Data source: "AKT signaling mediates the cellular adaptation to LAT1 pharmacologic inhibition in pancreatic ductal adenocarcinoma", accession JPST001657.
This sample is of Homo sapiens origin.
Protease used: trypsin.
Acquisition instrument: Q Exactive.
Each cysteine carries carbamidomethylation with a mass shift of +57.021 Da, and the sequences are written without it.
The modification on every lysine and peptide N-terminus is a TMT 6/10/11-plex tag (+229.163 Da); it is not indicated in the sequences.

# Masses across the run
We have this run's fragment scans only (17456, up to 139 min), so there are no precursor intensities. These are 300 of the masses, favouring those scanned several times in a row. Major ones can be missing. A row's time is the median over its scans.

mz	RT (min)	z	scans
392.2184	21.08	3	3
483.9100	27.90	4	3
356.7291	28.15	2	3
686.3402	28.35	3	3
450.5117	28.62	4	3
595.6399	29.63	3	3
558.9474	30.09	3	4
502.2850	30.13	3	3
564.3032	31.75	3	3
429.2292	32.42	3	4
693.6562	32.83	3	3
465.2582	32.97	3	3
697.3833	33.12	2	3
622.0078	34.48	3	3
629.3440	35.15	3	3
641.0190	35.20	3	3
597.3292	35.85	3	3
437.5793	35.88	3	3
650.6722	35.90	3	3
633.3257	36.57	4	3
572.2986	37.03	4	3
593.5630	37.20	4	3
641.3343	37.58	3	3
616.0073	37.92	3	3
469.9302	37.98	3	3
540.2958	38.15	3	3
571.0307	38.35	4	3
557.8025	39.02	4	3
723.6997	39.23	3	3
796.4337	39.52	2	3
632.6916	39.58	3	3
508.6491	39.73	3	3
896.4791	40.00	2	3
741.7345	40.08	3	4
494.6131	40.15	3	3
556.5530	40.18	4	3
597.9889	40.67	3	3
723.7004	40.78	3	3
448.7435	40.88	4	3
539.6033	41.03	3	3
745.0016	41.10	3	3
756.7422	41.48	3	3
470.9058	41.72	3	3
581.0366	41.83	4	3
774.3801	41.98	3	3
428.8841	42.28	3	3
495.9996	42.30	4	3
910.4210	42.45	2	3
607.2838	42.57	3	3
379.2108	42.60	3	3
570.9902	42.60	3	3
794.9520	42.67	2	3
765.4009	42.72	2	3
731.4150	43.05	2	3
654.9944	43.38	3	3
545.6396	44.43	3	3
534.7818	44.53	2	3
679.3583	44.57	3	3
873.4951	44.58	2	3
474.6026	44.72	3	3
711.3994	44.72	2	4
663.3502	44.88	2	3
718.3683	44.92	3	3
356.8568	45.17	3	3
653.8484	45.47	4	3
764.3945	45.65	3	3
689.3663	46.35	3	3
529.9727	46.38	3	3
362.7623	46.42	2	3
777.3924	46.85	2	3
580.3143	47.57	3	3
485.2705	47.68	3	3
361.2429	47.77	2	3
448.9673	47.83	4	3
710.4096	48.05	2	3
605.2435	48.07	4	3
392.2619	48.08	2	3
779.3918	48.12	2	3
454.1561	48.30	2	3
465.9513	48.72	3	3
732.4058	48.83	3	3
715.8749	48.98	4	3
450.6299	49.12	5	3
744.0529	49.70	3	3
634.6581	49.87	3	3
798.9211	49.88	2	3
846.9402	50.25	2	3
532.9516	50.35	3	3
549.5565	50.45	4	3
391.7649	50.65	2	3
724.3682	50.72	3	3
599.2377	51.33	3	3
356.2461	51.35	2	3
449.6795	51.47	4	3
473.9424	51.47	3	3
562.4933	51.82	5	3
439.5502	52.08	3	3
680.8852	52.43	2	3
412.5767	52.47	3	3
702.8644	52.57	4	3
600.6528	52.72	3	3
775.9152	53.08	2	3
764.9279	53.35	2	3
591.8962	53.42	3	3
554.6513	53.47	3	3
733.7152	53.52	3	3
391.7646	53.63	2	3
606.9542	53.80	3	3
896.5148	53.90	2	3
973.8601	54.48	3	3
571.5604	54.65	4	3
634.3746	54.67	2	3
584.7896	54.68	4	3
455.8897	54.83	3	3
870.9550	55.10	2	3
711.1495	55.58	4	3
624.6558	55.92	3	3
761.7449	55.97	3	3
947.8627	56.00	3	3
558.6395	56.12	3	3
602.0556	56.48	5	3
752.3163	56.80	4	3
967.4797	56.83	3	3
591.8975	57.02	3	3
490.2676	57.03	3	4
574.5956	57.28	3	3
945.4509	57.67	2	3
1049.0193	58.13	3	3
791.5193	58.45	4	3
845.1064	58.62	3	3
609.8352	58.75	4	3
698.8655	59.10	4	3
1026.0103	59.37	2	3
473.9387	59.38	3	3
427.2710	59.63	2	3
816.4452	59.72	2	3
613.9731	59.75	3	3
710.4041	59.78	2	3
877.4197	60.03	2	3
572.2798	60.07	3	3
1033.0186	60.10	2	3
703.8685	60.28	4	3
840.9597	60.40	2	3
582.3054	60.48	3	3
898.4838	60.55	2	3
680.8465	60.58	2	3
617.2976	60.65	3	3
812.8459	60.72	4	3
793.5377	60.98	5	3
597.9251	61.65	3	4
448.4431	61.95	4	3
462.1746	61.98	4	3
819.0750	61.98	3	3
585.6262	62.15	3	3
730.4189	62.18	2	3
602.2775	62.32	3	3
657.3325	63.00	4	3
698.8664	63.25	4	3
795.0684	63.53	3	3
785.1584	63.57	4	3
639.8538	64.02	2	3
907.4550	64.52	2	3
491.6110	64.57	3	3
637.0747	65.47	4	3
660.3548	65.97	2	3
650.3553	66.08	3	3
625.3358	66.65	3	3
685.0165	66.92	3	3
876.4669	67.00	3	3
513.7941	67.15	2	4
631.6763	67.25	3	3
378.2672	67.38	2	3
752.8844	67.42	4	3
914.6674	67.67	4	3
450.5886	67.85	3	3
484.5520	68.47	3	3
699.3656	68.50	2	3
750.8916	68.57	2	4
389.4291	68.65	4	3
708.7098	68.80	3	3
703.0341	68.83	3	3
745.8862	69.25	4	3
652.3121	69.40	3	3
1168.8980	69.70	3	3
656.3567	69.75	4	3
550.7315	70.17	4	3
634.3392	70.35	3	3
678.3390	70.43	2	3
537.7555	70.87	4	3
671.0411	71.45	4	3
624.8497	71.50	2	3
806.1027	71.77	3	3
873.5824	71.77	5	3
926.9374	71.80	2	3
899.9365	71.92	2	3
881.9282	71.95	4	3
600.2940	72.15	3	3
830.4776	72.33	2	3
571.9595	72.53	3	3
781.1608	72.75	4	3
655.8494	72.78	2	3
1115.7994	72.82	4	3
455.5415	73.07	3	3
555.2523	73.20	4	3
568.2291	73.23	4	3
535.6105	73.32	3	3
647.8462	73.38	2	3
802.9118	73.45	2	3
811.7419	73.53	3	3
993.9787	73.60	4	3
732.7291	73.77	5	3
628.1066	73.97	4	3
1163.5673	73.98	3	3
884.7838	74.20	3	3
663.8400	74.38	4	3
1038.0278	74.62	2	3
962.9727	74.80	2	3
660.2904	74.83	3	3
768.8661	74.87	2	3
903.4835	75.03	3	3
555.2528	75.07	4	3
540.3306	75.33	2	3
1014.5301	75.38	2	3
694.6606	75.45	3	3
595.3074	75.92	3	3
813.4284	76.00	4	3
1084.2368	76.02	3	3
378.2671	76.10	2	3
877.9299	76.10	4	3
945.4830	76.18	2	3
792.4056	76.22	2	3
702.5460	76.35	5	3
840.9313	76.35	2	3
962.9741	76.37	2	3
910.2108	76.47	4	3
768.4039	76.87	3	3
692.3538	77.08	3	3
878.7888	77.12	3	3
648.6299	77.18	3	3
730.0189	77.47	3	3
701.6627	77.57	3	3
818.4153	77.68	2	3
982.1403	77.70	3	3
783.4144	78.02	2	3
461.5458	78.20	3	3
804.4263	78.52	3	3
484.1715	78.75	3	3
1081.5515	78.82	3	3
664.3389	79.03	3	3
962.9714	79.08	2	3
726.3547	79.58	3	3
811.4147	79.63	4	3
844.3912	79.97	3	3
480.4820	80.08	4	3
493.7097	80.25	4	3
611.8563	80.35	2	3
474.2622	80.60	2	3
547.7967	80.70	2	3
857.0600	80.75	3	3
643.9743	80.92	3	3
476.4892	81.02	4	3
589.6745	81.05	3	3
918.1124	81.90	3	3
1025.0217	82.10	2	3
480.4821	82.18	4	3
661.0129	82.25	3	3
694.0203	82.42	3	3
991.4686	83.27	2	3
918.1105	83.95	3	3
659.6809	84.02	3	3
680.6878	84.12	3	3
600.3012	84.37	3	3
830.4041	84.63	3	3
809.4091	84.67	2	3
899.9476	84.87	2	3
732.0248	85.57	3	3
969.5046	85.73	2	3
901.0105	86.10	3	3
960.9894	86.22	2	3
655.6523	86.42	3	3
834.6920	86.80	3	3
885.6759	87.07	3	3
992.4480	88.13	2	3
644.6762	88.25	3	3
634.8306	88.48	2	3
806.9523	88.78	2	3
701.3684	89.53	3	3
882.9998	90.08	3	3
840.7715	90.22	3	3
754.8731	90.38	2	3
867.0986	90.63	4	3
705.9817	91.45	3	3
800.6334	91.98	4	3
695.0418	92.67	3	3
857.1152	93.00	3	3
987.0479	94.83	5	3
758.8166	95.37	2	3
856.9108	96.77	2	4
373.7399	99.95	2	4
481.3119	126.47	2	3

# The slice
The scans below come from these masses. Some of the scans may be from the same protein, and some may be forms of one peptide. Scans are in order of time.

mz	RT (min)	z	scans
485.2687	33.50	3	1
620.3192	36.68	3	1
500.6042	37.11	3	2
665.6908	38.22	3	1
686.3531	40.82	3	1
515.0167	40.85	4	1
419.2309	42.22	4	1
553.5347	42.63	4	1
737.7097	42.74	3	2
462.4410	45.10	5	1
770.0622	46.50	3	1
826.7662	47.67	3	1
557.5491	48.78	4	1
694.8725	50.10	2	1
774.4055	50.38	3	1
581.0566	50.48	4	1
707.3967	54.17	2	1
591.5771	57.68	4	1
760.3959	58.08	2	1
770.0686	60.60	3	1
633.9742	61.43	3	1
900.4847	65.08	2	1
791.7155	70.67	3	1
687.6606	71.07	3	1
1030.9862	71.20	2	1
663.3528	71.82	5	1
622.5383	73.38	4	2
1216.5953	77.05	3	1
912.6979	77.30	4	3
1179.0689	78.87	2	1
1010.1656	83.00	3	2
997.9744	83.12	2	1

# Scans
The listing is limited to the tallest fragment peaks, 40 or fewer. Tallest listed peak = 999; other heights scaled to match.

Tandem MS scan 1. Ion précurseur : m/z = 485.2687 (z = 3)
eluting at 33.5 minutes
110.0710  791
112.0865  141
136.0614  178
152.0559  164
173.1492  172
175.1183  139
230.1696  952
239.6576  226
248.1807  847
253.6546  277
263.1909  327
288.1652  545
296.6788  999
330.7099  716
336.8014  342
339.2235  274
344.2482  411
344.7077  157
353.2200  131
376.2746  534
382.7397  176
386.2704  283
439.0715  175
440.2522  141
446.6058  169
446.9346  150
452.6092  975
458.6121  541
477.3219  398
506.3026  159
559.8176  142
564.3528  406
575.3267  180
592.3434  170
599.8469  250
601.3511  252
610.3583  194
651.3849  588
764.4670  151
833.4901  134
ID: RHS[+79.9663]LSSTK - confident
From: Huntingtin (HTT, P42858)
Interpreted peaks: 376.27 is y1, 477.32 is y2, 564.35 is y3, 651.38 is y4, 764.47 is y5, 382.74 is y5^2, 386.27 is b1, 833.49 is y6-H3PO4, 506.30 is b2-NH3, 253.65 is b2-NH3^2, 296.68 is b3-H3PO4^2, 353.22 is b4-H3PO4^2, 440.25 is b6-H3PO4^2, 452.61 is precursor-H3PO4^3, 110.07 is imm H, 112.09 is imm R-NH3, 230.17 is whole tag

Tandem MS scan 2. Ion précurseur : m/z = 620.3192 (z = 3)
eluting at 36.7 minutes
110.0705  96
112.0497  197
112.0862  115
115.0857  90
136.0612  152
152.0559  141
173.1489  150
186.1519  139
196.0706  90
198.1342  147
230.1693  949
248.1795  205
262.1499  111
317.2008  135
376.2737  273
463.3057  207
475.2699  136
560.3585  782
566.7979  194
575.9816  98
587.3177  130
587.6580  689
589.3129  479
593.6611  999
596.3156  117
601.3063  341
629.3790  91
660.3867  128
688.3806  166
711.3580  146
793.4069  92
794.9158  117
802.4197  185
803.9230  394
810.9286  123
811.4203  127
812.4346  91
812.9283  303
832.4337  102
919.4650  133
ID: SGTNVGSSGRS[+79.9663]PSK - confident
From: Protein transport protein Sec61 subunit beta (SEC61B, P60468)
Interpreted peaks: 376.27 is y1, 463.31 is y2, 560.36 is y3, 317.20 is b1, 475.27 is b3, 589.31 is b4, 688.38 is b5, 832.43 is b7, 919.47 is b8, 566.80 is b10^2, 629.38 is y4-H3PO4, 601.31 is b11-H3PO4^2, 660.39 is a5, 587.66 is precursor-H3PO4^3, 112.09 is imm R-NH3, 230.17 is whole tag

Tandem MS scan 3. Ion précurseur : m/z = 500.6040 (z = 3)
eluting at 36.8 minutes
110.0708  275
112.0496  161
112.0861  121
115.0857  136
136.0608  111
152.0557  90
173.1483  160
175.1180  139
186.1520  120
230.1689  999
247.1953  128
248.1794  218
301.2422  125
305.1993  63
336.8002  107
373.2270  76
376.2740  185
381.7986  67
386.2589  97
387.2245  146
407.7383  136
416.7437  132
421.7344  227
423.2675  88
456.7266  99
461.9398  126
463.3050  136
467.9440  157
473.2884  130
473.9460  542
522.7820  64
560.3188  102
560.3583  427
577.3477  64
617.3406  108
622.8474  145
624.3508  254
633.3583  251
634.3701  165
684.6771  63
Compared with scan 2, this peptide measures about 359.15 Da lighter. The peaks in common include scan 2's y1, y2 and y3. Moved by the same mass, divided by the ion's charge: scan 2's b7 to 473.29 (b3 here), b8 to 560.32 (b4 here), b10^2 to 387.22 (b6^2 here).
ID: VGSSGRS[+79.9663]PSK - confident
From: Protein transport protein Sec61 subunit beta (SEC61B, P60468)
Interpreted peaks: 376.27 is y1, 463.31 is y2, 560.36 is y3, 386.26 is b2, 473.29 is b3, 560.32 is b4, 617.34 is b5, 387.22 is b6^2, 421.73 is b7-H3PO4^2, 301.24 is a1, 467.94 is precursor-H3PO4^3, 112.09 is imm R-NH3, 230.17 is whole tag

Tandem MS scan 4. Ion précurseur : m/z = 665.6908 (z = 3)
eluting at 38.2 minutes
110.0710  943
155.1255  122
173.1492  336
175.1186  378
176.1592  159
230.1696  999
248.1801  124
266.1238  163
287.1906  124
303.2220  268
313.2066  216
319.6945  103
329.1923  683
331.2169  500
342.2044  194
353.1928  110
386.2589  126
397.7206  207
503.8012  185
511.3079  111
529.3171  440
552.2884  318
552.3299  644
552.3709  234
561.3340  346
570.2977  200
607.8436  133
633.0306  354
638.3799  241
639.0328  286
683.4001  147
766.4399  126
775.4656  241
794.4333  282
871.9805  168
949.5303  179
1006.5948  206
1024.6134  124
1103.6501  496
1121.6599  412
ID: TPTHQPPKPGS[+79.9663]PGR - probable
From: Coiled-coil domain-containing protein 97 (CCDC97, Q96F63)
Interpreted peaks: 175.12 is y1, 329.19 is y3, 331.22 is b1, 529.32 is b3, 794.43 is b5, 397.72 is b5^2, 552.29 is y6-H3PO4, 1006.59 is y8-H3PO4, 503.80 is y8-H3PO4^2, 1103.65 is y9-H3PO4, 552.33 is y9-H3PO4^2, 511.31 is b3-H2O, 303.22 is a1, 766.44 is a5, 633.03 is precursor-H3PO4^3, 266.12 is int HQ, 552.37 is int PPK, 110.07 is imm H, 230.17 is whole tag

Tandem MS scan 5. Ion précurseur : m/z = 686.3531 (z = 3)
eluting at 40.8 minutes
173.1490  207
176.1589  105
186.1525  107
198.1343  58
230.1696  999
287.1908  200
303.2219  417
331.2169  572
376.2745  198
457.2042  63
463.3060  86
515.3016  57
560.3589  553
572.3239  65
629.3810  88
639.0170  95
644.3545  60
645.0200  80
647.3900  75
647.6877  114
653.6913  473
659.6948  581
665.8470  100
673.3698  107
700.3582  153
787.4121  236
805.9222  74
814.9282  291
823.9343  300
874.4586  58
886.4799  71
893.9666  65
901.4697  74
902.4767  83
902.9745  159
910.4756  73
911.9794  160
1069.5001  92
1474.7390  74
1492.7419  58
Relative to scan 2, this peptide measures about 198.10 Da heavier. Recurring here: that scan's y1, y2 and y3. Shifted by that mass, divided by the ion's charge: scan 2's b1 to 515.30 (b3 here), b3 to 673.37 (b5 here), b4 to 787.41 (b6 here), b5 to 886.48 (b7 here), b10^2 to 665.85 (b12^2 here).
ID: TPSGTNVGSSGRS[+79.9663]PSK - likely; else TPSGTNVGSS[+79.9663]GRSPSK - unlikely; else TPSGTNVGS[+79.9663]SGRSPSK - unlikely
Localization is not certain.
From: Protein transport protein Sec61 subunit beta (SEC61B, P60468)
Interpreted peaks, taking the likeliest candidate: 376.27 is y1, 463.31 is y2, 560.36 is y3, 331.22 is b1, 515.30 is b3, 572.32 is b4, 673.37 is b5, 787.41 is b6, 886.48 is b7, 665.85 is b12^2, 629.38 is y4-H3PO4, 814.93 is y15-H3PO4^2, 700.36 is b13-H3PO4^2, 303.22 is a1, 653.69 is precursor-H3PO4^3, 457.20 is int PSGTN, 230.17 is whole tag

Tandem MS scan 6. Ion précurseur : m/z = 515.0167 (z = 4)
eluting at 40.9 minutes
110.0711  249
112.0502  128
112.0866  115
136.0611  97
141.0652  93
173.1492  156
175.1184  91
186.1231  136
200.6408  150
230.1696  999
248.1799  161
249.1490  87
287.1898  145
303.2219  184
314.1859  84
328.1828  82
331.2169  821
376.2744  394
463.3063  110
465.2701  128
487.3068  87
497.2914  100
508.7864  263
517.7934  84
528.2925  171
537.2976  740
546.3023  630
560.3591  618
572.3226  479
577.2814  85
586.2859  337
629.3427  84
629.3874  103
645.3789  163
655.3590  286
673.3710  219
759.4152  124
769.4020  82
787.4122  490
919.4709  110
Against scan 2, this peptide measures about 198.10 Da heavier. Shared peaks include that scan's y1, y2 and y3. Moved by the same mass: that scan's b3 to 673.37 (b5 here), b4 to 787.41 (b6 here).
ID: TPSGTNVGSSGRS[+79.9663]PSK - probable; else TPSGTNVGSS[+79.9663]GRSPSK - unlikely
Localization is not certain.
From: Protein transport protein Sec61 subunit beta (SEC61B, P60468)
Interpreted peaks, taking the likeliest candidate: 376.27 is y1, 463.31 is y2, 560.36 is y3, 586.29 is y9^2, 331.22 is b1, 572.32 is b4, 673.37 is b5, 787.41 is b6, 465.27 is y7-H3PO4^2, 508.79 is y8-H3PO4^2, 537.30 is y9-H3PO4^2, 577.28 is y9-H2O^2, 497.29 is b3-H2O, 655.36 is b5-H2O, 769.40 is b6-H2O, 303.22 is a1, 487.31 is a3, 645.38 is a5, 759.42 is a6, 112.09 is imm R-NH3, 230.17 is whole tag

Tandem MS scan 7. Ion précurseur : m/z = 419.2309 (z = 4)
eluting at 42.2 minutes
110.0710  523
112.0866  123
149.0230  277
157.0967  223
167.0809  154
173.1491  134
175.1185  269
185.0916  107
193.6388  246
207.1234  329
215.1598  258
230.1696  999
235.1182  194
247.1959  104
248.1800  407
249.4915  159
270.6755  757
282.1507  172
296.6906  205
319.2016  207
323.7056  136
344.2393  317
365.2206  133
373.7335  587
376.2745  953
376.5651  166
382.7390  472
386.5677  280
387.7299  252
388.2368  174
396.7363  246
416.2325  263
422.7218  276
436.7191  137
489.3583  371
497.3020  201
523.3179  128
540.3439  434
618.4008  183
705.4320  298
ID: RAT[+79.9663]PHPSELK - probable
From: Protein scribble homolog (SCRIB, Q14160)
Interpreted peaks: 376.27 is y1, 489.36 is y2, 618.40 is y3, 705.43 is y4, 193.64 is b1^2, 436.72 is b5^2, 540.34 is b3-H3PO4, 270.68 is b3-H3PO4^2, 319.20 is b4-H3PO4^2, 387.73 is b5-H3PO4^2, 110.07 is imm H, 112.09 is imm R-NH3, 230.17 is whole tag

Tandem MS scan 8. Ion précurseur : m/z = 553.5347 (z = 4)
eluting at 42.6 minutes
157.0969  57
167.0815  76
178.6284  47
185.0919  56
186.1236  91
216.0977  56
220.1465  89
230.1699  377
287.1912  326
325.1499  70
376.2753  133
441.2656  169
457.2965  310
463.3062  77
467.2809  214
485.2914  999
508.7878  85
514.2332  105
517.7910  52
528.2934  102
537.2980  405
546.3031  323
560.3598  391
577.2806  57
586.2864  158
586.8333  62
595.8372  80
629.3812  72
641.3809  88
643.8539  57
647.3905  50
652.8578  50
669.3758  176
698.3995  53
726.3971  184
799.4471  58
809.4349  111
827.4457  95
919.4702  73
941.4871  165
ID: GPTPSGTNVGSS[+79.9663]GRSPSK - unlikely; else GPTPSGTNVGS[+79.9663]SGRSPSK - unlikely; else GPTPSGTNVGSSGRS[+79.9663]PSK - unlikely
Localization is not certain.
From: Protein transport protein Sec61 subunit beta (SEC61B, P60468)
Interpreted peaks, taking the likeliest candidate: 376.28 is y1, 463.31 is y2, 560.36 is y3, 647.39 is y4, 586.29 is y9^2, 287.19 is b1, 485.29 is b3, 669.38 is b5, 726.40 is b6, 827.45 is b7, 941.49 is b8, 629.38 is y4-H2O, 508.79 is y8-H3PO4^2, 537.30 is y9-H3PO4^2, 577.28 is y9-H2O^2, 586.83 is y10-H3PO4^2, 643.85 is y11-H3PO4^2, 467.28 is b3-H2O, 809.43 is b7-H2O, 457.30 is a3, 641.38 is a5, 698.40 is a6, 799.45 is a7, 157.10 is int VG, 167.08 is int PS-H2O, 185.09 is int PS, 216.10 is int TN, 230.17 is whole tag

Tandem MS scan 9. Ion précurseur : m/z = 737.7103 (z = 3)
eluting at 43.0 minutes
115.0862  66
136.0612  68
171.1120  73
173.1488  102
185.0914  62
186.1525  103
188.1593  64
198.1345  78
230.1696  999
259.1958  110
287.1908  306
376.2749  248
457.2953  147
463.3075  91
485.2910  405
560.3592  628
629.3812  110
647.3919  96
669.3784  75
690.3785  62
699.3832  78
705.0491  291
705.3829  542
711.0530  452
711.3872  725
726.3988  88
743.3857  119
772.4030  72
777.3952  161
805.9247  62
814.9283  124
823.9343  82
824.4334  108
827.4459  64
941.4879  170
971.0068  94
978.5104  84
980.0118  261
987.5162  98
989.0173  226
ID: GPTPSGTNVGSSGRS[+79.9663]PSK - possible; else GPTPSGTNVGSS[+79.9663]GRSPSK - unlikely; else GPTPSGTNVGS[+79.9663]SGRSPSK - unlikely
Localization is not certain.
From: Protein transport protein Sec61 subunit beta (SEC61B, P60468)
Interpreted peaks, taking the likeliest candidate: 376.27 is y1, 463.31 is y2, 560.36 is y3, 287.19 is b1, 485.29 is b3, 669.38 is b5, 726.40 is b6, 827.45 is b7, 941.49 is b8, 629.38 is y4-H3PO4, 814.93 is y15-H3PO4^2, 777.40 is b15-H3PO4^2, 259.20 is a1, 457.30 is a3, 705.05 is precursor-H3PO4^3, 230.17 is whole tag, 705.38 is precursor-H3PO4^3 13C

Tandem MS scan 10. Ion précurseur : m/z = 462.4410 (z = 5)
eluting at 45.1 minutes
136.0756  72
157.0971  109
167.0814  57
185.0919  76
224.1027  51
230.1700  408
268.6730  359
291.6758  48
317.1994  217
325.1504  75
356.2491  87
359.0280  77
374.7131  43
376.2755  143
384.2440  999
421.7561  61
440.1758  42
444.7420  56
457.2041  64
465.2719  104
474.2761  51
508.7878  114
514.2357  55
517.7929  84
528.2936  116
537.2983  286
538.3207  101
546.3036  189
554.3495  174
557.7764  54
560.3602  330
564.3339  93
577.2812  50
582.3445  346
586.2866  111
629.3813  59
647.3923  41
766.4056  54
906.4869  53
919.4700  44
ID: PGPTPSGTNVGSSGRS[+79.9663]PSK - unlikely; else PGPTPSGTNVGSS[+79.9663]GRSPSK - unlikely; else PGPTPSGTNVGS[+79.9663]SGRSPSK - unlikely; else PGPTPS[+79.9663]GTNVGSSGRSPSK - unlikely
Localization is not certain.
From: Protein transport protein Sec61 subunit beta (SEC61B, P60468)
Interpreted peaks, taking the likeliest candidate: 376.28 is y1, 560.36 is y3, 557.78 is y8^2, 586.29 is y9^2, 384.24 is b2, 582.34 is b4, 629.38 is y4-H3PO4, 421.76 is y6-H3PO4^2, 465.27 is y7-H3PO4^2, 508.79 is y8-H3PO4^2, 537.30 is y9-H3PO4^2, 577.28 is y9-H2O^2, 766.41 is y14-H3PO4^2, 564.33 is b4-H2O, 906.49 is b8-H2O, 356.25 is a2, 554.35 is a4, 157.10 is int VG, 167.08 is int PS-H2O, 185.09 is int PS, 457.20 is int PSGTN, 230.17 is whole tag

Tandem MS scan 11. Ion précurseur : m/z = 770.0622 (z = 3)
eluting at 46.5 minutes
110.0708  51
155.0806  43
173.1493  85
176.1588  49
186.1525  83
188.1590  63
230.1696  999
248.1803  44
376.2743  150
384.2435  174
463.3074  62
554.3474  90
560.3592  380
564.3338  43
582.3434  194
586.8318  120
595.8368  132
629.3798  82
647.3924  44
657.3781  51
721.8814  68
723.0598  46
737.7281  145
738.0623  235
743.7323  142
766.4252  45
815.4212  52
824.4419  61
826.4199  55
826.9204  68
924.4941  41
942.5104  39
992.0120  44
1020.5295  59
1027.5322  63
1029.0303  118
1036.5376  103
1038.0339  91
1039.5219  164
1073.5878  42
ID: PGPTPSGTNVGSS[+79.9663]GRSPSK - unlikely; else PGPTPSGTNVGSSGRS[+79.9663]PSK - unlikely; else PGPTPSGTNVGS[+79.9663]SGRSPSK - unlikely
Localization is not certain.
From: Protein transport protein Sec61 subunit beta (SEC61B, P60468)
Interpreted peaks, taking the likeliest candidate: 376.27 is y1, 463.31 is y2, 560.36 is y3, 647.39 is y4, 384.24 is b2, 582.34 is b4, 766.43 is b6, 924.49 is b8, 629.38 is y4-H2O, 1073.59 is y9-H3PO4, 586.83 is y10-H3PO4^2, 564.33 is b4-H2O, 1020.53 is b9-H2O, 554.35 is a4, 230.17 is whole tag

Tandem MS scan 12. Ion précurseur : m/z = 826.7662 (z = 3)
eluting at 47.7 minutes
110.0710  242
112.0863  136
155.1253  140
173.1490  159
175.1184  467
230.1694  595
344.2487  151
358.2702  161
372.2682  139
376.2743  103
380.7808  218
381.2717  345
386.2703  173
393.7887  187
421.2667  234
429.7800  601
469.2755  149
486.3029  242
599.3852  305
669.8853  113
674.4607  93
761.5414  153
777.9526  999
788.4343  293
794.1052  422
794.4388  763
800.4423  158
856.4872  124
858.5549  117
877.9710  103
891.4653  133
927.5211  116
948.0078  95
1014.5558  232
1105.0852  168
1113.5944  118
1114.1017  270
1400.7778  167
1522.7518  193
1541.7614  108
ID: RKN[+0.9840]S[+79.9663]TGSGHSAQELPTIR - probable
From: Unconventional prefoldin RPB5 interactor 1 (URI1, O94763)
Interpreted peaks: 175.12 is y1, 486.30 is y4, 599.39 is y5, 856.49 is y7, 927.52 is y8, 1014.56 is y9, 386.27 is b1, 372.27 is b2^2, 858.55 is b3, 429.78 is b3^2, 469.28 is y4-NH3, 1522.75 is y15-H3PO4, 421.27 is b3-NH3^2, 891.47 is b13-H3PO4^2, 948.01 is b14-H3PO4^2, 794.11 is precursor-H3PO4^3, 110.07 is imm H, 112.09 is imm R-NH3, 230.17 is whole tag, 794.44 is precursor-H3PO4^3 13C

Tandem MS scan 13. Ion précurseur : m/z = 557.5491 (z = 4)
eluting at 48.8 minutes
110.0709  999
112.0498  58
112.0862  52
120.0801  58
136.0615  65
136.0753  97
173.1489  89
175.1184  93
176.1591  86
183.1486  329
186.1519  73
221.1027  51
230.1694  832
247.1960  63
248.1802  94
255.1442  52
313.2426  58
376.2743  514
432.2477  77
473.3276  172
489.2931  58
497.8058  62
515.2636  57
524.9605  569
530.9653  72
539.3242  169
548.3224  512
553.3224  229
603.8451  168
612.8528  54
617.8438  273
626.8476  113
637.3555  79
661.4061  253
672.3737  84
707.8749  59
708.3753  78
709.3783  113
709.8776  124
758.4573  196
ID: T[+79.9663]KYGSQEHPIGDK - possible; else TKYGS[+79.9663]QEHPIGDK - possible
Localization is not certain.
From: Ras GTPase-activating protein 3 (RASA3, Q14644)
Interpreted peaks, taking the likeliest candidate: 376.27 is y1, 548.32 is y3, 661.41 is y4, 758.46 is y5, 489.29 is b5-H3PO4^2, 553.32 is b6-H3PO4^2, 617.84 is b7-H3PO4^2, 110.07 is imm H, 136.08 is imm Y, 230.17 is whole tag

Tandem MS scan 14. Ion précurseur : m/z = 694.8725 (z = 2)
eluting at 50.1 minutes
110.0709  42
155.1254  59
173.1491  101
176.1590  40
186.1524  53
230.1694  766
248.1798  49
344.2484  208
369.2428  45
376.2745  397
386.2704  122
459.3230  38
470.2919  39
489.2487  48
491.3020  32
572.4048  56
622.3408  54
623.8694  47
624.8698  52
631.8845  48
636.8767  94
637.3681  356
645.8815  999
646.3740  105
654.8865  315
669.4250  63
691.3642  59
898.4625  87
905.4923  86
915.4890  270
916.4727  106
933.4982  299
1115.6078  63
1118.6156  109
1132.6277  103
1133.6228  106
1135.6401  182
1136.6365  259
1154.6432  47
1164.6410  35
ID: RTLS[+79.9663]MDK - confident
From: ATP-dependent 6-phosphofructokinase, liver type (PFKL, P17858)
Interpreted peaks: 376.27 is y1, 491.30 is y2, 622.34 is y3, 386.27 is b1, 691.36 is y4-H3PO4, 905.49 is y6-H3PO4, 470.29 is b2-NH3, 669.43 is b4-H3PO4, 915.49 is b6-H3PO4, 459.32 is a2, 572.40 is a3, 645.88 is precursor-H3PO4^2, 230.17 is whole tag

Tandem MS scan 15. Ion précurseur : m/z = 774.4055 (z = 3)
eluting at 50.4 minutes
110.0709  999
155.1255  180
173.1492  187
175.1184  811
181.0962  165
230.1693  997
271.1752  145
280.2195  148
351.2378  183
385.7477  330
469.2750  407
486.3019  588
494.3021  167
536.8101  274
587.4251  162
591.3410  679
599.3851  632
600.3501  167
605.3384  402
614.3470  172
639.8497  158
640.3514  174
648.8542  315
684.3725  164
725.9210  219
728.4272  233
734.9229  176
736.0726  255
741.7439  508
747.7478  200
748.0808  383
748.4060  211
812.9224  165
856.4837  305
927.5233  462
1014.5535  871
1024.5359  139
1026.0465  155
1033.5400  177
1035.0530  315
Relative to scan 12, the neutral mass is about 157.08 Da lighter. Recurring here: scan 12's y1, y4, y5, y7, y8 and y9. Shifted by that mass, divided by the ion's charge: that scan's b3^2 to 351.24 (b2^2 here).
ID: KNS[+79.9663]TGSGHSAQELPTIR - probable; else KNSTGS[+79.9663]GHSAQELPTIR - unlikely
Localization is not certain.
From: Unconventional prefoldin RPB5 interactor 1 (URI1, O94763)
Interpreted peaks, taking the likeliest candidate: 175.12 is y1, 486.30 is y4, 599.39 is y5, 728.43 is y6, 856.48 is y7, 927.52 is y8, 1014.55 is y9, 587.43 is b1, 351.24 is b2^2, 271.18 is y2-NH3, 469.28 is y4-NH3, 385.75 is b3-H3PO4^2, 536.81 is b7-H3PO4^2, 605.34 is b8-H3PO4^2, 648.85 is b9-H3PO4^2, 684.37 is b10-H3PO4^2, 748.41 is b11-H3PO4^2, 812.92 is b12-H3PO4^2, 741.74 is precursor-H3PO4^3, 110.07 is imm H, 230.17 is whole tag

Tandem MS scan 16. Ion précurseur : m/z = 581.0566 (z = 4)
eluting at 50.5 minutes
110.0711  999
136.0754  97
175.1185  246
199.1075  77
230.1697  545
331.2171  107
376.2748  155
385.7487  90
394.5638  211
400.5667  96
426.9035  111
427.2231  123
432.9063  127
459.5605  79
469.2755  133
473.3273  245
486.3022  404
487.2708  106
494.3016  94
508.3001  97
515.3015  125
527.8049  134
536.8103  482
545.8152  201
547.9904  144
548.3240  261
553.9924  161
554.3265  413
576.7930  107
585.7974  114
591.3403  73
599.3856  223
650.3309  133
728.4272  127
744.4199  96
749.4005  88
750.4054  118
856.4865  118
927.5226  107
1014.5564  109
The same neutral mass as scan 15, at another charge and at about the same time. Shared peaks include that scan's y1, y4, y5, y6, y7, y8 and y9.
ID: KNS[+79.9663]TGSGHSAQELPTIR - probable; else KNST[+79.9663]GSGHSAQELPTIR - unlikely; else KNSTGS[+79.9663]GHSAQELPTIR - unlikely
Localization is not certain.
From: Unconventional prefoldin RPB5 interactor 1 (URI1, O94763)
Interpreted peaks, taking the likeliest candidate: 175.12 is y1, 486.30 is y4, 599.39 is y5, 728.43 is y6, 856.49 is y7, 927.52 is y8, 1014.56 is y9, 585.80 is b7^2, 469.28 is y4-NH3, 385.75 is b3-H3PO4^2, 508.30 is b6-H3PO4^2, 536.81 is b7-H3PO4^2, 576.79 is precursor-NH3^4, 199.11 is int PT, 110.07 is imm H, 230.17 is whole tag

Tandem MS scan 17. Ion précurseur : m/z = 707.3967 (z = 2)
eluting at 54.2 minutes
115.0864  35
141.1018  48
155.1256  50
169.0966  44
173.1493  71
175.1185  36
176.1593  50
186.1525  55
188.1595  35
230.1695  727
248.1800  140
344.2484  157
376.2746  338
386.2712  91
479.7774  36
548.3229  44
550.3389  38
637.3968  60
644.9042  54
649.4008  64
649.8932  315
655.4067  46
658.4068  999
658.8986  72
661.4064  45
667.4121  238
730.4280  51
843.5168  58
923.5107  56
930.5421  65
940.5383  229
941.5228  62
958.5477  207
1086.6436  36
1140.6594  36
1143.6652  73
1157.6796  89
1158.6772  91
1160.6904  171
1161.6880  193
ID: RSLS[+79.9663]LGDK - confident
From: Synergin gamma (SYNRG, Q9UMZ2)
Interpreted peaks: 376.27 is y1, 548.32 is y3, 661.41 is y4, 386.27 is b1, 730.43 is y5-H3PO4, 843.52 is y6-H3PO4, 930.54 is y7-H3PO4, 655.41 is b4-H3PO4, 940.54 is b7-H3PO4, 658.41 is precursor-H3PO4^2, 230.17 is whole tag

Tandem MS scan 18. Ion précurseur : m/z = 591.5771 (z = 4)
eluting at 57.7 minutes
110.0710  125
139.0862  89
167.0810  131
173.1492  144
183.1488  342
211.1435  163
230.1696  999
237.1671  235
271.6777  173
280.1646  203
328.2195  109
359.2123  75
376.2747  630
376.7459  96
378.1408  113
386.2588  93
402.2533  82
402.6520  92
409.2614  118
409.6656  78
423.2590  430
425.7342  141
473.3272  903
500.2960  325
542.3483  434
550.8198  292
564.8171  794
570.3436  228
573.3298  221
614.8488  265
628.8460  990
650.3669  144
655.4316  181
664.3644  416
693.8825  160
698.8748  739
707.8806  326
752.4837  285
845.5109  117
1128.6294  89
ID: EKEPGEQASVPLS[+79.9663]PK - confident
From: Huntingtin (HTT, P42858)
Interpreted peaks: 376.27 is y1, 473.33 is y2, 237.17 is y2^2, 425.73 is y5^2, 359.21 is b1, 845.51 is b3, 423.26 is b3^2, 500.30 is b5^2, 1128.63 is b6, 564.82 is b6^2, 628.85 is b7^2, 664.36 is b8^2, 707.88 is b9^2, 542.35 is y3-H3PO4, 271.68 is y3-H3PO4^2, 655.43 is y4-H3PO4, 328.22 is y4-H3PO4^2, 752.48 is y5-H3PO4, 376.75 is y5-H3PO4^2, 698.87 is b9-H2O^2, 183.15 is int PL-CO, 211.14 is int PL, 378.14 is int PLS[+79.9663], 230.17 is whole tag

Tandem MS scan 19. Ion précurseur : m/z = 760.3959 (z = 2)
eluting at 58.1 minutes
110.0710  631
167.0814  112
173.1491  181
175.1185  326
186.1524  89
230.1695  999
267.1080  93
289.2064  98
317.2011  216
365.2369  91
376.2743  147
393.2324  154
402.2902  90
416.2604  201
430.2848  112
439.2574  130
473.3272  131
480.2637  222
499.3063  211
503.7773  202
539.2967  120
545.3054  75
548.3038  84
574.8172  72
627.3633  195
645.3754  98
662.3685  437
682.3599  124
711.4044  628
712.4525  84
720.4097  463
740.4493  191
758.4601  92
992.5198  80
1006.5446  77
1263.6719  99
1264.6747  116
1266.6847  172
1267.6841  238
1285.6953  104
ID: SLS[+79.9663]QIHEAAVR - confident
From: Myoferlin (MYOF, Q9NZM1)
Interpreted peaks: 175.12 is y1, 416.26 is y4, 545.31 is y5, 682.36 is y6, 317.20 is b1, 430.28 is b2, 992.52 is y9-H3PO4, 499.31 is b3-H3PO4, 627.36 is b4-H3PO4, 740.45 is b5-H3PO4, 439.26 is b6-H3PO4^2, 1006.54 is b7-H3PO4, 503.78 is b7-H3PO4^2, 539.30 is b8-H3PO4^2, 574.82 is b9-H3PO4^2, 289.21 is a1, 402.29 is a2, 711.40 is precursor-H3PO4^2, 267.11 is int HE, 110.07 is imm H, 230.17 is whole tag

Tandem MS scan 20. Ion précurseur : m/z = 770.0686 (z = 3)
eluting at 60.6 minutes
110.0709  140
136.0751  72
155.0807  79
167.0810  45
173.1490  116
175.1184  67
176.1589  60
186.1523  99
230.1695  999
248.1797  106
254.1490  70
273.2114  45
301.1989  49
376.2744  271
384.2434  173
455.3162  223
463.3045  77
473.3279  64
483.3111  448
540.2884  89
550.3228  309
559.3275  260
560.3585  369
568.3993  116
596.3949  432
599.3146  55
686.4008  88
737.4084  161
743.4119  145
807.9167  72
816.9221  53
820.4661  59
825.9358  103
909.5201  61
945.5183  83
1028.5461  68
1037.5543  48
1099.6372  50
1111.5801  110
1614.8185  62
ID: PGVIPSES[+79.9663]N[+0.9840]GLSRGSPSK - probable
From: Ubiquitin carboxyl-terminal hydrolase 1 (USP1, O94782)
Interpreted peaks: 376.27 is y1, 463.30 is y2, 560.36 is y3, 559.33 is y9^2, 384.24 is b2, 483.31 is b3, 596.39 is b4, 909.52 is b7, 686.40 is y5-H2O, 1099.64 is y9-H2O, 550.32 is y9-H2O^2, 1614.82 is y14-H3PO4, 807.92 is y14-H3PO4^2, 825.94 is b15-H3PO4^2, 455.32 is a3, 568.40 is a4, 737.41 is precursor-H3PO4^3, 230.17 is whole tag

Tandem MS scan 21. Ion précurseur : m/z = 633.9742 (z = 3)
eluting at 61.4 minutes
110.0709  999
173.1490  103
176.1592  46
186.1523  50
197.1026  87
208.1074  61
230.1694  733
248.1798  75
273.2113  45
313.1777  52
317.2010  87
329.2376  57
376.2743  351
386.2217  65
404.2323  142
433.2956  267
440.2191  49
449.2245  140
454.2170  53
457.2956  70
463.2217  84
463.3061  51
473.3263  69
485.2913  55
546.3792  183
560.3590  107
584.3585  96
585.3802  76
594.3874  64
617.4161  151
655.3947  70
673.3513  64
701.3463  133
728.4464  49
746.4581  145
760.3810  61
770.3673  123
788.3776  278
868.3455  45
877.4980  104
ID: SSPS[+79.9663]MSHMEALGK - likely; else SS[+79.9663]PSMSHMEALGK - unlikely; else SSPSMS[+79.9663]HMEALGK - unlikely
Localization is not certain.
From: Calmodulin-regulated spectrin-associated protein 3 (CAMSAP3, Q9P1Y5)
Interpreted peaks, taking the likeliest candidate: 376.27 is y1, 433.30 is y2, 546.38 is y3, 617.42 is y4, 746.46 is y5, 877.50 is y6, 317.20 is b1, 404.23 is b2, 728.45 is y5-H2O, 386.22 is b2-H2O, 701.35 is b5-H3PO4, 788.38 is b6-H3PO4, 868.35 is b6-H2O, 463.22 is b7-H3PO4^2, 110.07 is imm H, 230.17 is whole tag

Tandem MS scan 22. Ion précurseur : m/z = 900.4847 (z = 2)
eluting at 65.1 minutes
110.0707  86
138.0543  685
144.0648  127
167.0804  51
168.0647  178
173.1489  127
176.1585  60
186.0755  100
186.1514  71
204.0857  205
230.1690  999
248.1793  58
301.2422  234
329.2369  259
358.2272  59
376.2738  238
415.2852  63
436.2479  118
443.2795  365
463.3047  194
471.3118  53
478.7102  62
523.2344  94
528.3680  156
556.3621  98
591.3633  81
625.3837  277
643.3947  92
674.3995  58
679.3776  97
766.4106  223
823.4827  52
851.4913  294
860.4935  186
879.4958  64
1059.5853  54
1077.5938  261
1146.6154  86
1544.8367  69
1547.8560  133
ID: VNIS[+79.9663]PTISSESK - probable; else VNISPT[+79.9663]ISSESK - unlikely
Localization is not certain.
From: Endonuclease 8-like 3 (NEIL3, Q8TAT5)
Interpreted peaks, taking the likeliest candidate: 376.27 is y1, 463.30 is y2, 679.38 is y4, 766.41 is y5, 879.50 is y6, 1077.59 is y8, 329.24 is b1, 443.28 is b2, 556.36 is b3, 1059.59 is y8-H2O, 1146.62 is y9-H3PO4, 625.38 is b4-H3PO4, 823.48 is b6-H3PO4, 301.24 is a1, 415.29 is a2, 528.37 is a3, 851.49 is precursor-H3PO4^2, 230.17 is whole tag

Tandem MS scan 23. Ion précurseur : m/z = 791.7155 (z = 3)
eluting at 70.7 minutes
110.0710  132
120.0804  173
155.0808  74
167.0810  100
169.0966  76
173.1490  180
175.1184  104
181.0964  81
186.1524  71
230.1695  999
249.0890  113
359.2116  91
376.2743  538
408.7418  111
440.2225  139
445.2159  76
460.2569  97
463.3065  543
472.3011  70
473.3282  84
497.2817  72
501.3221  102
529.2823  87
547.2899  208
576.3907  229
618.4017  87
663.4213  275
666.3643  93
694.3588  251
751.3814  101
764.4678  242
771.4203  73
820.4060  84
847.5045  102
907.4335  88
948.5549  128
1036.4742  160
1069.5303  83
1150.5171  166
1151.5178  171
ID: ETSFGS[+79.9663]SENITM[+15.9949]TSLSK - possible; else ETSFGSS[+79.9663]ENITM[+15.9949]TSLSK - unlikely; else ETSFGSSENIT[+79.9663]M[+15.9949]TSLSK - unlikely
Localization is not certain.
From: Synergin gamma (SYNRG, Q9UMZ2)
Interpreted peaks, taking the likeliest candidate: 376.27 is y1, 463.31 is y2, 576.39 is y3, 663.42 is y4, 764.47 is y5, 359.21 is b1, 460.26 is b2, 547.29 is b3, 694.36 is b4, 751.38 is b5, 847.50 is y6-CH4SO, 948.55 is y7-CH4SO, 529.28 is b3-H2O, 820.41 is b6-H3PO4, 907.43 is b7-H3PO4, 1036.47 is b8-H3PO4, 1150.52 is b9-H3PO4, 666.36 is a4, 249.09 is int TM[+15.9949], 120.08 is imm F, 230.17 is whole tag, 1151.52 is b9-H3PO4 13C

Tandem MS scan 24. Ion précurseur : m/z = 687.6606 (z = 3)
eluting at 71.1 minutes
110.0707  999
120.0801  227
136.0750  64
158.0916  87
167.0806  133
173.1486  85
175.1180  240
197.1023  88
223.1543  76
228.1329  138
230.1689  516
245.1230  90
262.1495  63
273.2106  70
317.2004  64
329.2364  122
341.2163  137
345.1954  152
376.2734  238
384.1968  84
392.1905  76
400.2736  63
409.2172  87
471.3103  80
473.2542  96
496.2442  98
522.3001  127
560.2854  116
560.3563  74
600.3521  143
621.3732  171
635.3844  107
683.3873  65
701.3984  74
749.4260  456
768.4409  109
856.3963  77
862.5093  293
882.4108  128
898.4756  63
ID: DQSTSM[+15.9949]S[+79.9663]HINLLFSR - unlikely; else DQSTS[+79.9663]M[+15.9949]SHINLLFSR - unlikely; else DQST[+79.9663]SM[+15.9949]SHINLLFSR - unlikely
Localization is not certain.
From: Protein FAM171A1 (FAM171A1, Q5VUB5)
Interpreted peaks, taking the likeliest candidate: 175.12 is y1, 262.15 is y2, 409.22 is y3, 522.30 is y4, 635.38 is y5, 749.43 is y6, 862.51 is y7, 345.20 is b1, 473.25 is b2, 560.29 is b3, 158.09 is y1-NH3, 245.12 is y2-NH3, 392.19 is y3-NH3, 317.20 is a1, 228.13 is int IN, 341.22 is int INL, 110.07 is imm H, 120.08 is imm F, 230.17 is whole tag

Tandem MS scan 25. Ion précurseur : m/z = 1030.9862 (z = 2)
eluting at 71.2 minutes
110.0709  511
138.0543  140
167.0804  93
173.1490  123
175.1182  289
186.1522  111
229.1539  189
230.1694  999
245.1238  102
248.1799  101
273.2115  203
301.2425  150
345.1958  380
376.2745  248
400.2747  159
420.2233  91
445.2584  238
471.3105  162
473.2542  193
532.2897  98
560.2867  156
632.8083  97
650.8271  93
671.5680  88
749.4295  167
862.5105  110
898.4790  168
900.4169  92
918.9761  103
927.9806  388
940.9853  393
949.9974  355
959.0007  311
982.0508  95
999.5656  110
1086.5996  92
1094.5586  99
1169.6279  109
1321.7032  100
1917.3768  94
ID: DQST[+79.9663]SM[+15.9949]SHINLLFSR - possible; else DQSTS[+79.9663]M[+15.9949]SHINLLFSR - unlikely
Localization is not certain.
From: Protein FAM171A1 (FAM171A1, Q5VUB5)
Interpreted peaks, taking the likeliest candidate: 175.12 is y1, 749.43 is y6, 862.51 is y7, 999.57 is y8, 1086.60 is y9, 345.20 is b1, 473.25 is b2, 560.29 is b3, 900.42 is b13^2, 245.12 is y2-NH3, 445.26 is a2, 532.29 is a3, 110.07 is imm H, 230.17 is whole tag

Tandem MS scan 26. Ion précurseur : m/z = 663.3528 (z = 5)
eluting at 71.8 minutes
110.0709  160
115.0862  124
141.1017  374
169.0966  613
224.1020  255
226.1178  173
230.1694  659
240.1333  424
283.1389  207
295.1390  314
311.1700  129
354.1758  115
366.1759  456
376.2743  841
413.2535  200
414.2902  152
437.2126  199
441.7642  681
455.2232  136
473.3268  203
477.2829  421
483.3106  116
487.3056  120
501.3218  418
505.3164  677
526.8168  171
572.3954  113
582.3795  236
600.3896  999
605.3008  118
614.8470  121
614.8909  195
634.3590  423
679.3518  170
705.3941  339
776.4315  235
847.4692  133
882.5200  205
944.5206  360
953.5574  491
ID: LASVPAGGAVAVS[+79.9663]AAPGSAAPAAGSAPAAAEEK - possible; else LASVPAGGAVAVSAAPGSAAPAAGS[+79.9663]APAAAEEK - unlikely; else LASVPAGGAVAVSAAPGS[+79.9663]AAPAAGSAPAAAEEK - unlikely
Localization is not certain.
From: Large ribosomal subunit protein P2 (RPLP2, P05387)
Interpreted peaks, taking the likeliest candidate: 376.27 is y1, 505.32 is y2, 634.36 is y3, 705.39 is y4, 776.43 is y5, 847.47 is y6, 944.52 is y7, 414.29 is b2, 501.32 is b3, 600.39 is b4, 882.52 is b8, 953.56 is b9, 487.31 is y2-H2O, 483.31 is b3-H2O, 582.38 is b4-H2O, 473.33 is a3, 572.40 is a4, 141.10 is int PA-CO, 169.10 is int PA, 226.12 is int PAG, 240.13 is int AAP, 283.14 is int PAGG, 311.17 is int AAPA, 354.18 is int PAGGA, 455.22 is int PAAGSA, 230.17 is whole tag

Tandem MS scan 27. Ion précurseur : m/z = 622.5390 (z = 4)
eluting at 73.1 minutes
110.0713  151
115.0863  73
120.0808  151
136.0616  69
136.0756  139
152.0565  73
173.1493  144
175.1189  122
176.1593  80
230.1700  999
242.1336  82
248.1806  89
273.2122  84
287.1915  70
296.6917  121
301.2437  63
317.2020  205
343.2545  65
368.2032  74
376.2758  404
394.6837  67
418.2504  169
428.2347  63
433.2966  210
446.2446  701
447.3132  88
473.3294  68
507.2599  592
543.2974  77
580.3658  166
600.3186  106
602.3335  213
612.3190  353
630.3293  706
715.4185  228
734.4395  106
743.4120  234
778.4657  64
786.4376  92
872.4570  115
ID: no confident match

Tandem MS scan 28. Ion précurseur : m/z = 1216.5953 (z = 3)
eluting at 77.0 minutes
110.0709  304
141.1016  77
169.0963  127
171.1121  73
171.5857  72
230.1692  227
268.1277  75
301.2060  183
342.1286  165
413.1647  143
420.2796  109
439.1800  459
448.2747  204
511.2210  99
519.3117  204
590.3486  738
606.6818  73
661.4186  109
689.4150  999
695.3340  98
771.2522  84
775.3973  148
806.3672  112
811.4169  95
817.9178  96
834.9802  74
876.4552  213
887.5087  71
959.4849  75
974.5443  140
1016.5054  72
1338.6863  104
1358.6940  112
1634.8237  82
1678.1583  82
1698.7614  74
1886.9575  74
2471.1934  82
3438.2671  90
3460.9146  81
ID: AFAAVPTSHPPEDAPAQPPTPGPAAS[+79.9663]PEQLSFR - probable
From: Protein scribble homolog (SCRIB, Q14160)
Interpreted peaks: 876.46 is y7, 301.21 is b1, 448.27 is b2, 519.31 is b3, 590.35 is b4, 689.42 is b5, 887.51 is b7, 974.54 is b8, 775.40 is b13^2, 1016.51 is y9-H3PO4, 1338.69 is y13-H3PO4, 420.28 is a2, 661.42 is a5, 141.10 is int AP-CO, 169.10 is int AP, 171.11 is int AV, 342.13 is int PED, 413.16 is int PEDA, 439.18 is int PPED, 110.07 is imm H, 230.17 is whole tag

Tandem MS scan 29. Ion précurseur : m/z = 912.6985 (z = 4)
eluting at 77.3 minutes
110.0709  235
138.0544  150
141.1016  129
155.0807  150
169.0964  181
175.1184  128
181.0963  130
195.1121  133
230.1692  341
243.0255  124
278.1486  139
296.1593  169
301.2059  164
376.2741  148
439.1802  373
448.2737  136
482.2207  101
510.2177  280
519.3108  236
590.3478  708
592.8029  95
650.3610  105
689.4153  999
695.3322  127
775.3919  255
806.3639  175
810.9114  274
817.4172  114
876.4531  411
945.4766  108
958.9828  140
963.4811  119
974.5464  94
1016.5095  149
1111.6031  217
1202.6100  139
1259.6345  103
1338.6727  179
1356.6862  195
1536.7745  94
The same neutral mass as scan 28, in a different charge state and at about the same time. A modification may sit on another residue here, which would move the fragments between the two sites. Recurring here: that scan's b1, b2, b3, b4, b5, b8, b13^2 and y7.
ID: AFAAVPTSHPPEDAPAQPPT[+79.9663]PGPAASPEQLSFR - confident
From: Protein scribble homolog (SCRIB, Q14160)
Interpreted peaks: 175.12 is y1, 650.36 is y5, 876.45 is y7, 963.48 is y8, 1202.61 is y11, 1259.63 is y12, 1356.69 is y13, 301.21 is b1, 448.27 is b2, 519.31 is b3, 590.35 is b4, 689.42 is b5, 974.55 is b8, 1111.60 is b9, 775.39 is b13^2, 810.91 is b14^2, 958.98 is b17^2, 945.48 is y8-H2O, 1016.51 is y9-H2O, 592.80 is y11-H2O^2, 1338.67 is y13-H2O, 1536.77 is y15-H3PO4, 817.42 is y16-H3PO4^2, 141.10 is int AP-CO, 155.08 is int PG, 169.10 is int AP, 195.11 is int PP, 439.18 is int PPED, 510.22 is int PPEDA, 110.07 is imm H, 230.17 is whole tag

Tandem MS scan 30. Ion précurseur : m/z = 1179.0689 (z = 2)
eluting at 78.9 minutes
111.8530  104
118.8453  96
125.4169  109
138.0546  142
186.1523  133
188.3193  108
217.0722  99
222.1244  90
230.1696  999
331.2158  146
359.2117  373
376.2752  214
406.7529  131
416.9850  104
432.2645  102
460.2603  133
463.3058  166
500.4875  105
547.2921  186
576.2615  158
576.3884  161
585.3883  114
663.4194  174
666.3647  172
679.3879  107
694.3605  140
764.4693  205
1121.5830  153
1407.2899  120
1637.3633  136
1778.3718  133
ID: ETSFGS[+79.9663]SENITMTSLSK - possible; else ETSFGSS[+79.9663]ENITMTSLSK - unlikely; else ETSFGSSENIT[+79.9663]MTSLSK - unlikely
Localization is not certain.
From: Synergin gamma (SYNRG, Q9UMZ2)
Interpreted peaks, taking the likeliest candidate: 376.28 is y1, 463.31 is y2, 576.39 is y3, 663.42 is y4, 764.47 is y5, 359.21 is b1, 460.26 is b2, 547.29 is b3, 694.36 is b4, 331.22 is a1, 432.26 is a2, 666.36 is a4, 230.17 is whole tag

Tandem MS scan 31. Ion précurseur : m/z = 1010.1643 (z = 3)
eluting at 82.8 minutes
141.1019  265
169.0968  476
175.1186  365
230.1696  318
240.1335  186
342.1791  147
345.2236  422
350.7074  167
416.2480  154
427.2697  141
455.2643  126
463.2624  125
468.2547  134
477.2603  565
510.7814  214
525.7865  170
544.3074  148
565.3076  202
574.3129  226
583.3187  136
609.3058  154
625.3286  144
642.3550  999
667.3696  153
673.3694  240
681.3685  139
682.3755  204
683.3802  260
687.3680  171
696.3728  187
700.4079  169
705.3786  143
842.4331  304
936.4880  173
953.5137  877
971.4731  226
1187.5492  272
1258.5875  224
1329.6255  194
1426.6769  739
ID: WQRPSS[+79.9663]PPPFLPAASEEAEPAEGLR - probable; else WQRPS[+79.9663]SPPPFLPAASEEAEPAEGLR - unlikely
Localization is not certain.
From: Taperin (TPRN, Q4KMQ1)
Interpreted peaks, taking the likeliest candidate: 175.12 is y1, 345.22 is y3, 642.36 is y6, 842.43 is y8, 971.47 is y9, 1187.55 is y11, 1258.59 is y12, 1329.63 is y13, 1426.68 is y14, 416.25 is b1, 544.31 is b2, 700.41 is b3, 350.71 is b3^2, 625.33 is y6-NH3, 683.38 is b3-NH3, 953.51 is b6-H3PO4, 477.26 is b6-H3PO4^2, 525.79 is b7-H3PO4^2, 574.31 is b8-H3PO4^2, 696.37 is b10-H3PO4^2, 141.10 is int PA-CO, 169.10 is int PA, 240.13 is int PAA, 342.18 is int PPF, 455.26 is int PPFL, 230.17 is whole tag

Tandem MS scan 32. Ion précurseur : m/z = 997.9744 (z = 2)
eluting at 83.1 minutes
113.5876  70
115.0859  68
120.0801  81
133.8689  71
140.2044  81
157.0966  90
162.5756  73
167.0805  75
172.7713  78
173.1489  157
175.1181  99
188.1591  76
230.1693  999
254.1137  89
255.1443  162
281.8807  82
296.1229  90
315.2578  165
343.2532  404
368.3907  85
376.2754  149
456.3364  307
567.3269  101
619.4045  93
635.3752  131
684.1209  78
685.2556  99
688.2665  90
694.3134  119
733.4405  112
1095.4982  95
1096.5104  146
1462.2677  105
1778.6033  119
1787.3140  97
ID: LLYNS[+79.9663]PEYEASFPR - probable
From: Treslin (TICRR, Q7Z2Z1)
Interpreted peaks: 175.12 is y1, 1095.50 is y9, 343.25 is b1, 456.34 is b2, 619.40 is b3, 733.44 is b4, 255.14 is y2-NH3, 315.26 is a1, 120.08 is imm F, 230.17 is whole tag

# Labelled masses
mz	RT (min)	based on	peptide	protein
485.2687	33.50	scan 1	RHS[+79.9663]LSSTK	HTT
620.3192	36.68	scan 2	SGTNVGSSGRS[+79.9663]PSK	SEC61B
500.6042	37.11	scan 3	VGSSGRS[+79.9663]PSK	SEC61B
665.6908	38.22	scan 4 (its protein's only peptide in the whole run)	TPTHQPPKPGS[+79.9663]PGR	CCDC97 (rests on one peptide)
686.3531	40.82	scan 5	TPSGTNVGSSGRS[+79.9663]PSK (site uncertain)	SEC61B
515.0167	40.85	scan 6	TPSGTNVGSSGRS[+79.9663]PSK (site uncertain)	SEC61B
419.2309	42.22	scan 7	RAT[+79.9663]PHPSELK	SCRIB
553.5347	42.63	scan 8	GPTPSGTNVGSS[+79.9663]GRSPSK (site uncertain)	SEC61B
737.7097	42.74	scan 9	GPTPSGTNVGSSGRS[+79.9663]PSK (site uncertain)	SEC61B
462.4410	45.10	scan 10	PGPTPSGTNVGSSGRS[+79.9663]PSK (site uncertain)	SEC61B
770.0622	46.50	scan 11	PGPTPSGTNVGSS[+79.9663]GRSPSK (site uncertain)	SEC61B
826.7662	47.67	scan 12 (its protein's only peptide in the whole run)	RKN[+0.9840]S[+79.9663]TGSGHSAQELPTIR	URI1 (rests on one peptide)
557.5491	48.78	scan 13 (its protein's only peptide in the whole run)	T[+79.9663]KYGSQEHPIGDK (site uncertain)	RASA3 (rests on one peptide)
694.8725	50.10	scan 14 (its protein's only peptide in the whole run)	RTLS[+79.9663]MDK	PFKL (rests on one peptide)
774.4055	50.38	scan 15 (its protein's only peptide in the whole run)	KNS[+79.9663]TGSGHSAQELPTIR (site uncertain)	URI1 (rests on one peptide)
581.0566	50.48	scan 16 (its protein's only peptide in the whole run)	KNS[+79.9663]TGSGHSAQELPTIR (site uncertain)	URI1 (rests on one peptide)
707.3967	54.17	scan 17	RSLS[+79.9663]LGDK	SYNRG
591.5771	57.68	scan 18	EKEPGEQASVPLS[+79.9663]PK	HTT
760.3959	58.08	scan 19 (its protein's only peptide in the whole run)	SLS[+79.9663]QIHEAAVR	MYOF (rests on one peptide)
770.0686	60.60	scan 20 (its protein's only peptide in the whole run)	PGVIPSES[+79.9663]N[+0.9840]GLSRGSPSK	USP1 (rests on one peptide)
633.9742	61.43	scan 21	SSPS[+79.9663]MSHMEALGK (site uncertain)	CAMSAP3
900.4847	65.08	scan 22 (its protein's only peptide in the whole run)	VNIS[+79.9663]PTISSESK (site uncertain)	NEIL3 (rests on one peptide)
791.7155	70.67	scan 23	ETSFGS[+79.9663]SENITM[+15.9949]TSLSK (site uncertain)	SYNRG
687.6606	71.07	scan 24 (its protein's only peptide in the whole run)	DQSTSM[+15.9949]S[+79.9663]HINLLFSR (site uncertain)	FAM171A1 (rests on one peptide)
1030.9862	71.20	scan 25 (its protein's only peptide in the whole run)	DQST[+79.9663]SM[+15.9949]SHINLLFSR (site uncertain)	FAM171A1 (rests on one peptide)
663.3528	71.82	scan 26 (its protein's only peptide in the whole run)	LASVPAGGAVAVS[+79.9663]AAPGSAAPAAGSAPAAAEEK (site uncertain)	RPLP2 (rests on one peptide)
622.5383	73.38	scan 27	unknown	-
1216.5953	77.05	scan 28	AFAAVPTSHPPEDAPAQPPTPGPAAS[+79.9663]PEQLSFR	SCRIB
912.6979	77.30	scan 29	AFAAVPTSHPPEDAPAQPPT[+79.9663]PGPAASPEQLSFR	SCRIB
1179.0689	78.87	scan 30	ETSFGS[+79.9663]SENITMTSLSK (site uncertain)	SYNRG
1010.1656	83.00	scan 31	WQRPSS[+79.9663]PPPFLPAASEEAEPAEGLR (site uncertain)	TPRN
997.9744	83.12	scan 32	LLYNS[+79.9663]PEYEASFPR	TICRR

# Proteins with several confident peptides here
- Scans 1 and 18: 2 peptides of Huntingtin (HTT, P42858). These scans cover residues 1187-1201 and 1860-1867 of its 3142 residues.
- Scans 2, 3, 5, 6, 8, 9, 10 and 11: 5 peptides of Protein transport protein Sec61 subunit beta (SEC61B, P60468). These scans cover residues 2-20 of its 96 residues.
- Scans 7, 28 and 29: 2 peptides of Protein scribble homolog (SCRIB, Q14160). These scans cover residues 473-482 and 1323-1355 of its 1655 residues.
- Scans 12, 15 and 16: 2 peptides of Unconventional prefoldin RPB5 interactor 1 (URI1, O94763). These scans cover residues 369-386 of its 535 residues.
- Scans 17, 23 and 30: 2 peptides of Synergin gamma (SYNRG, Q9UMZ2). These scans cover residues 930-946 and 1072-1079 of its 1314 residues.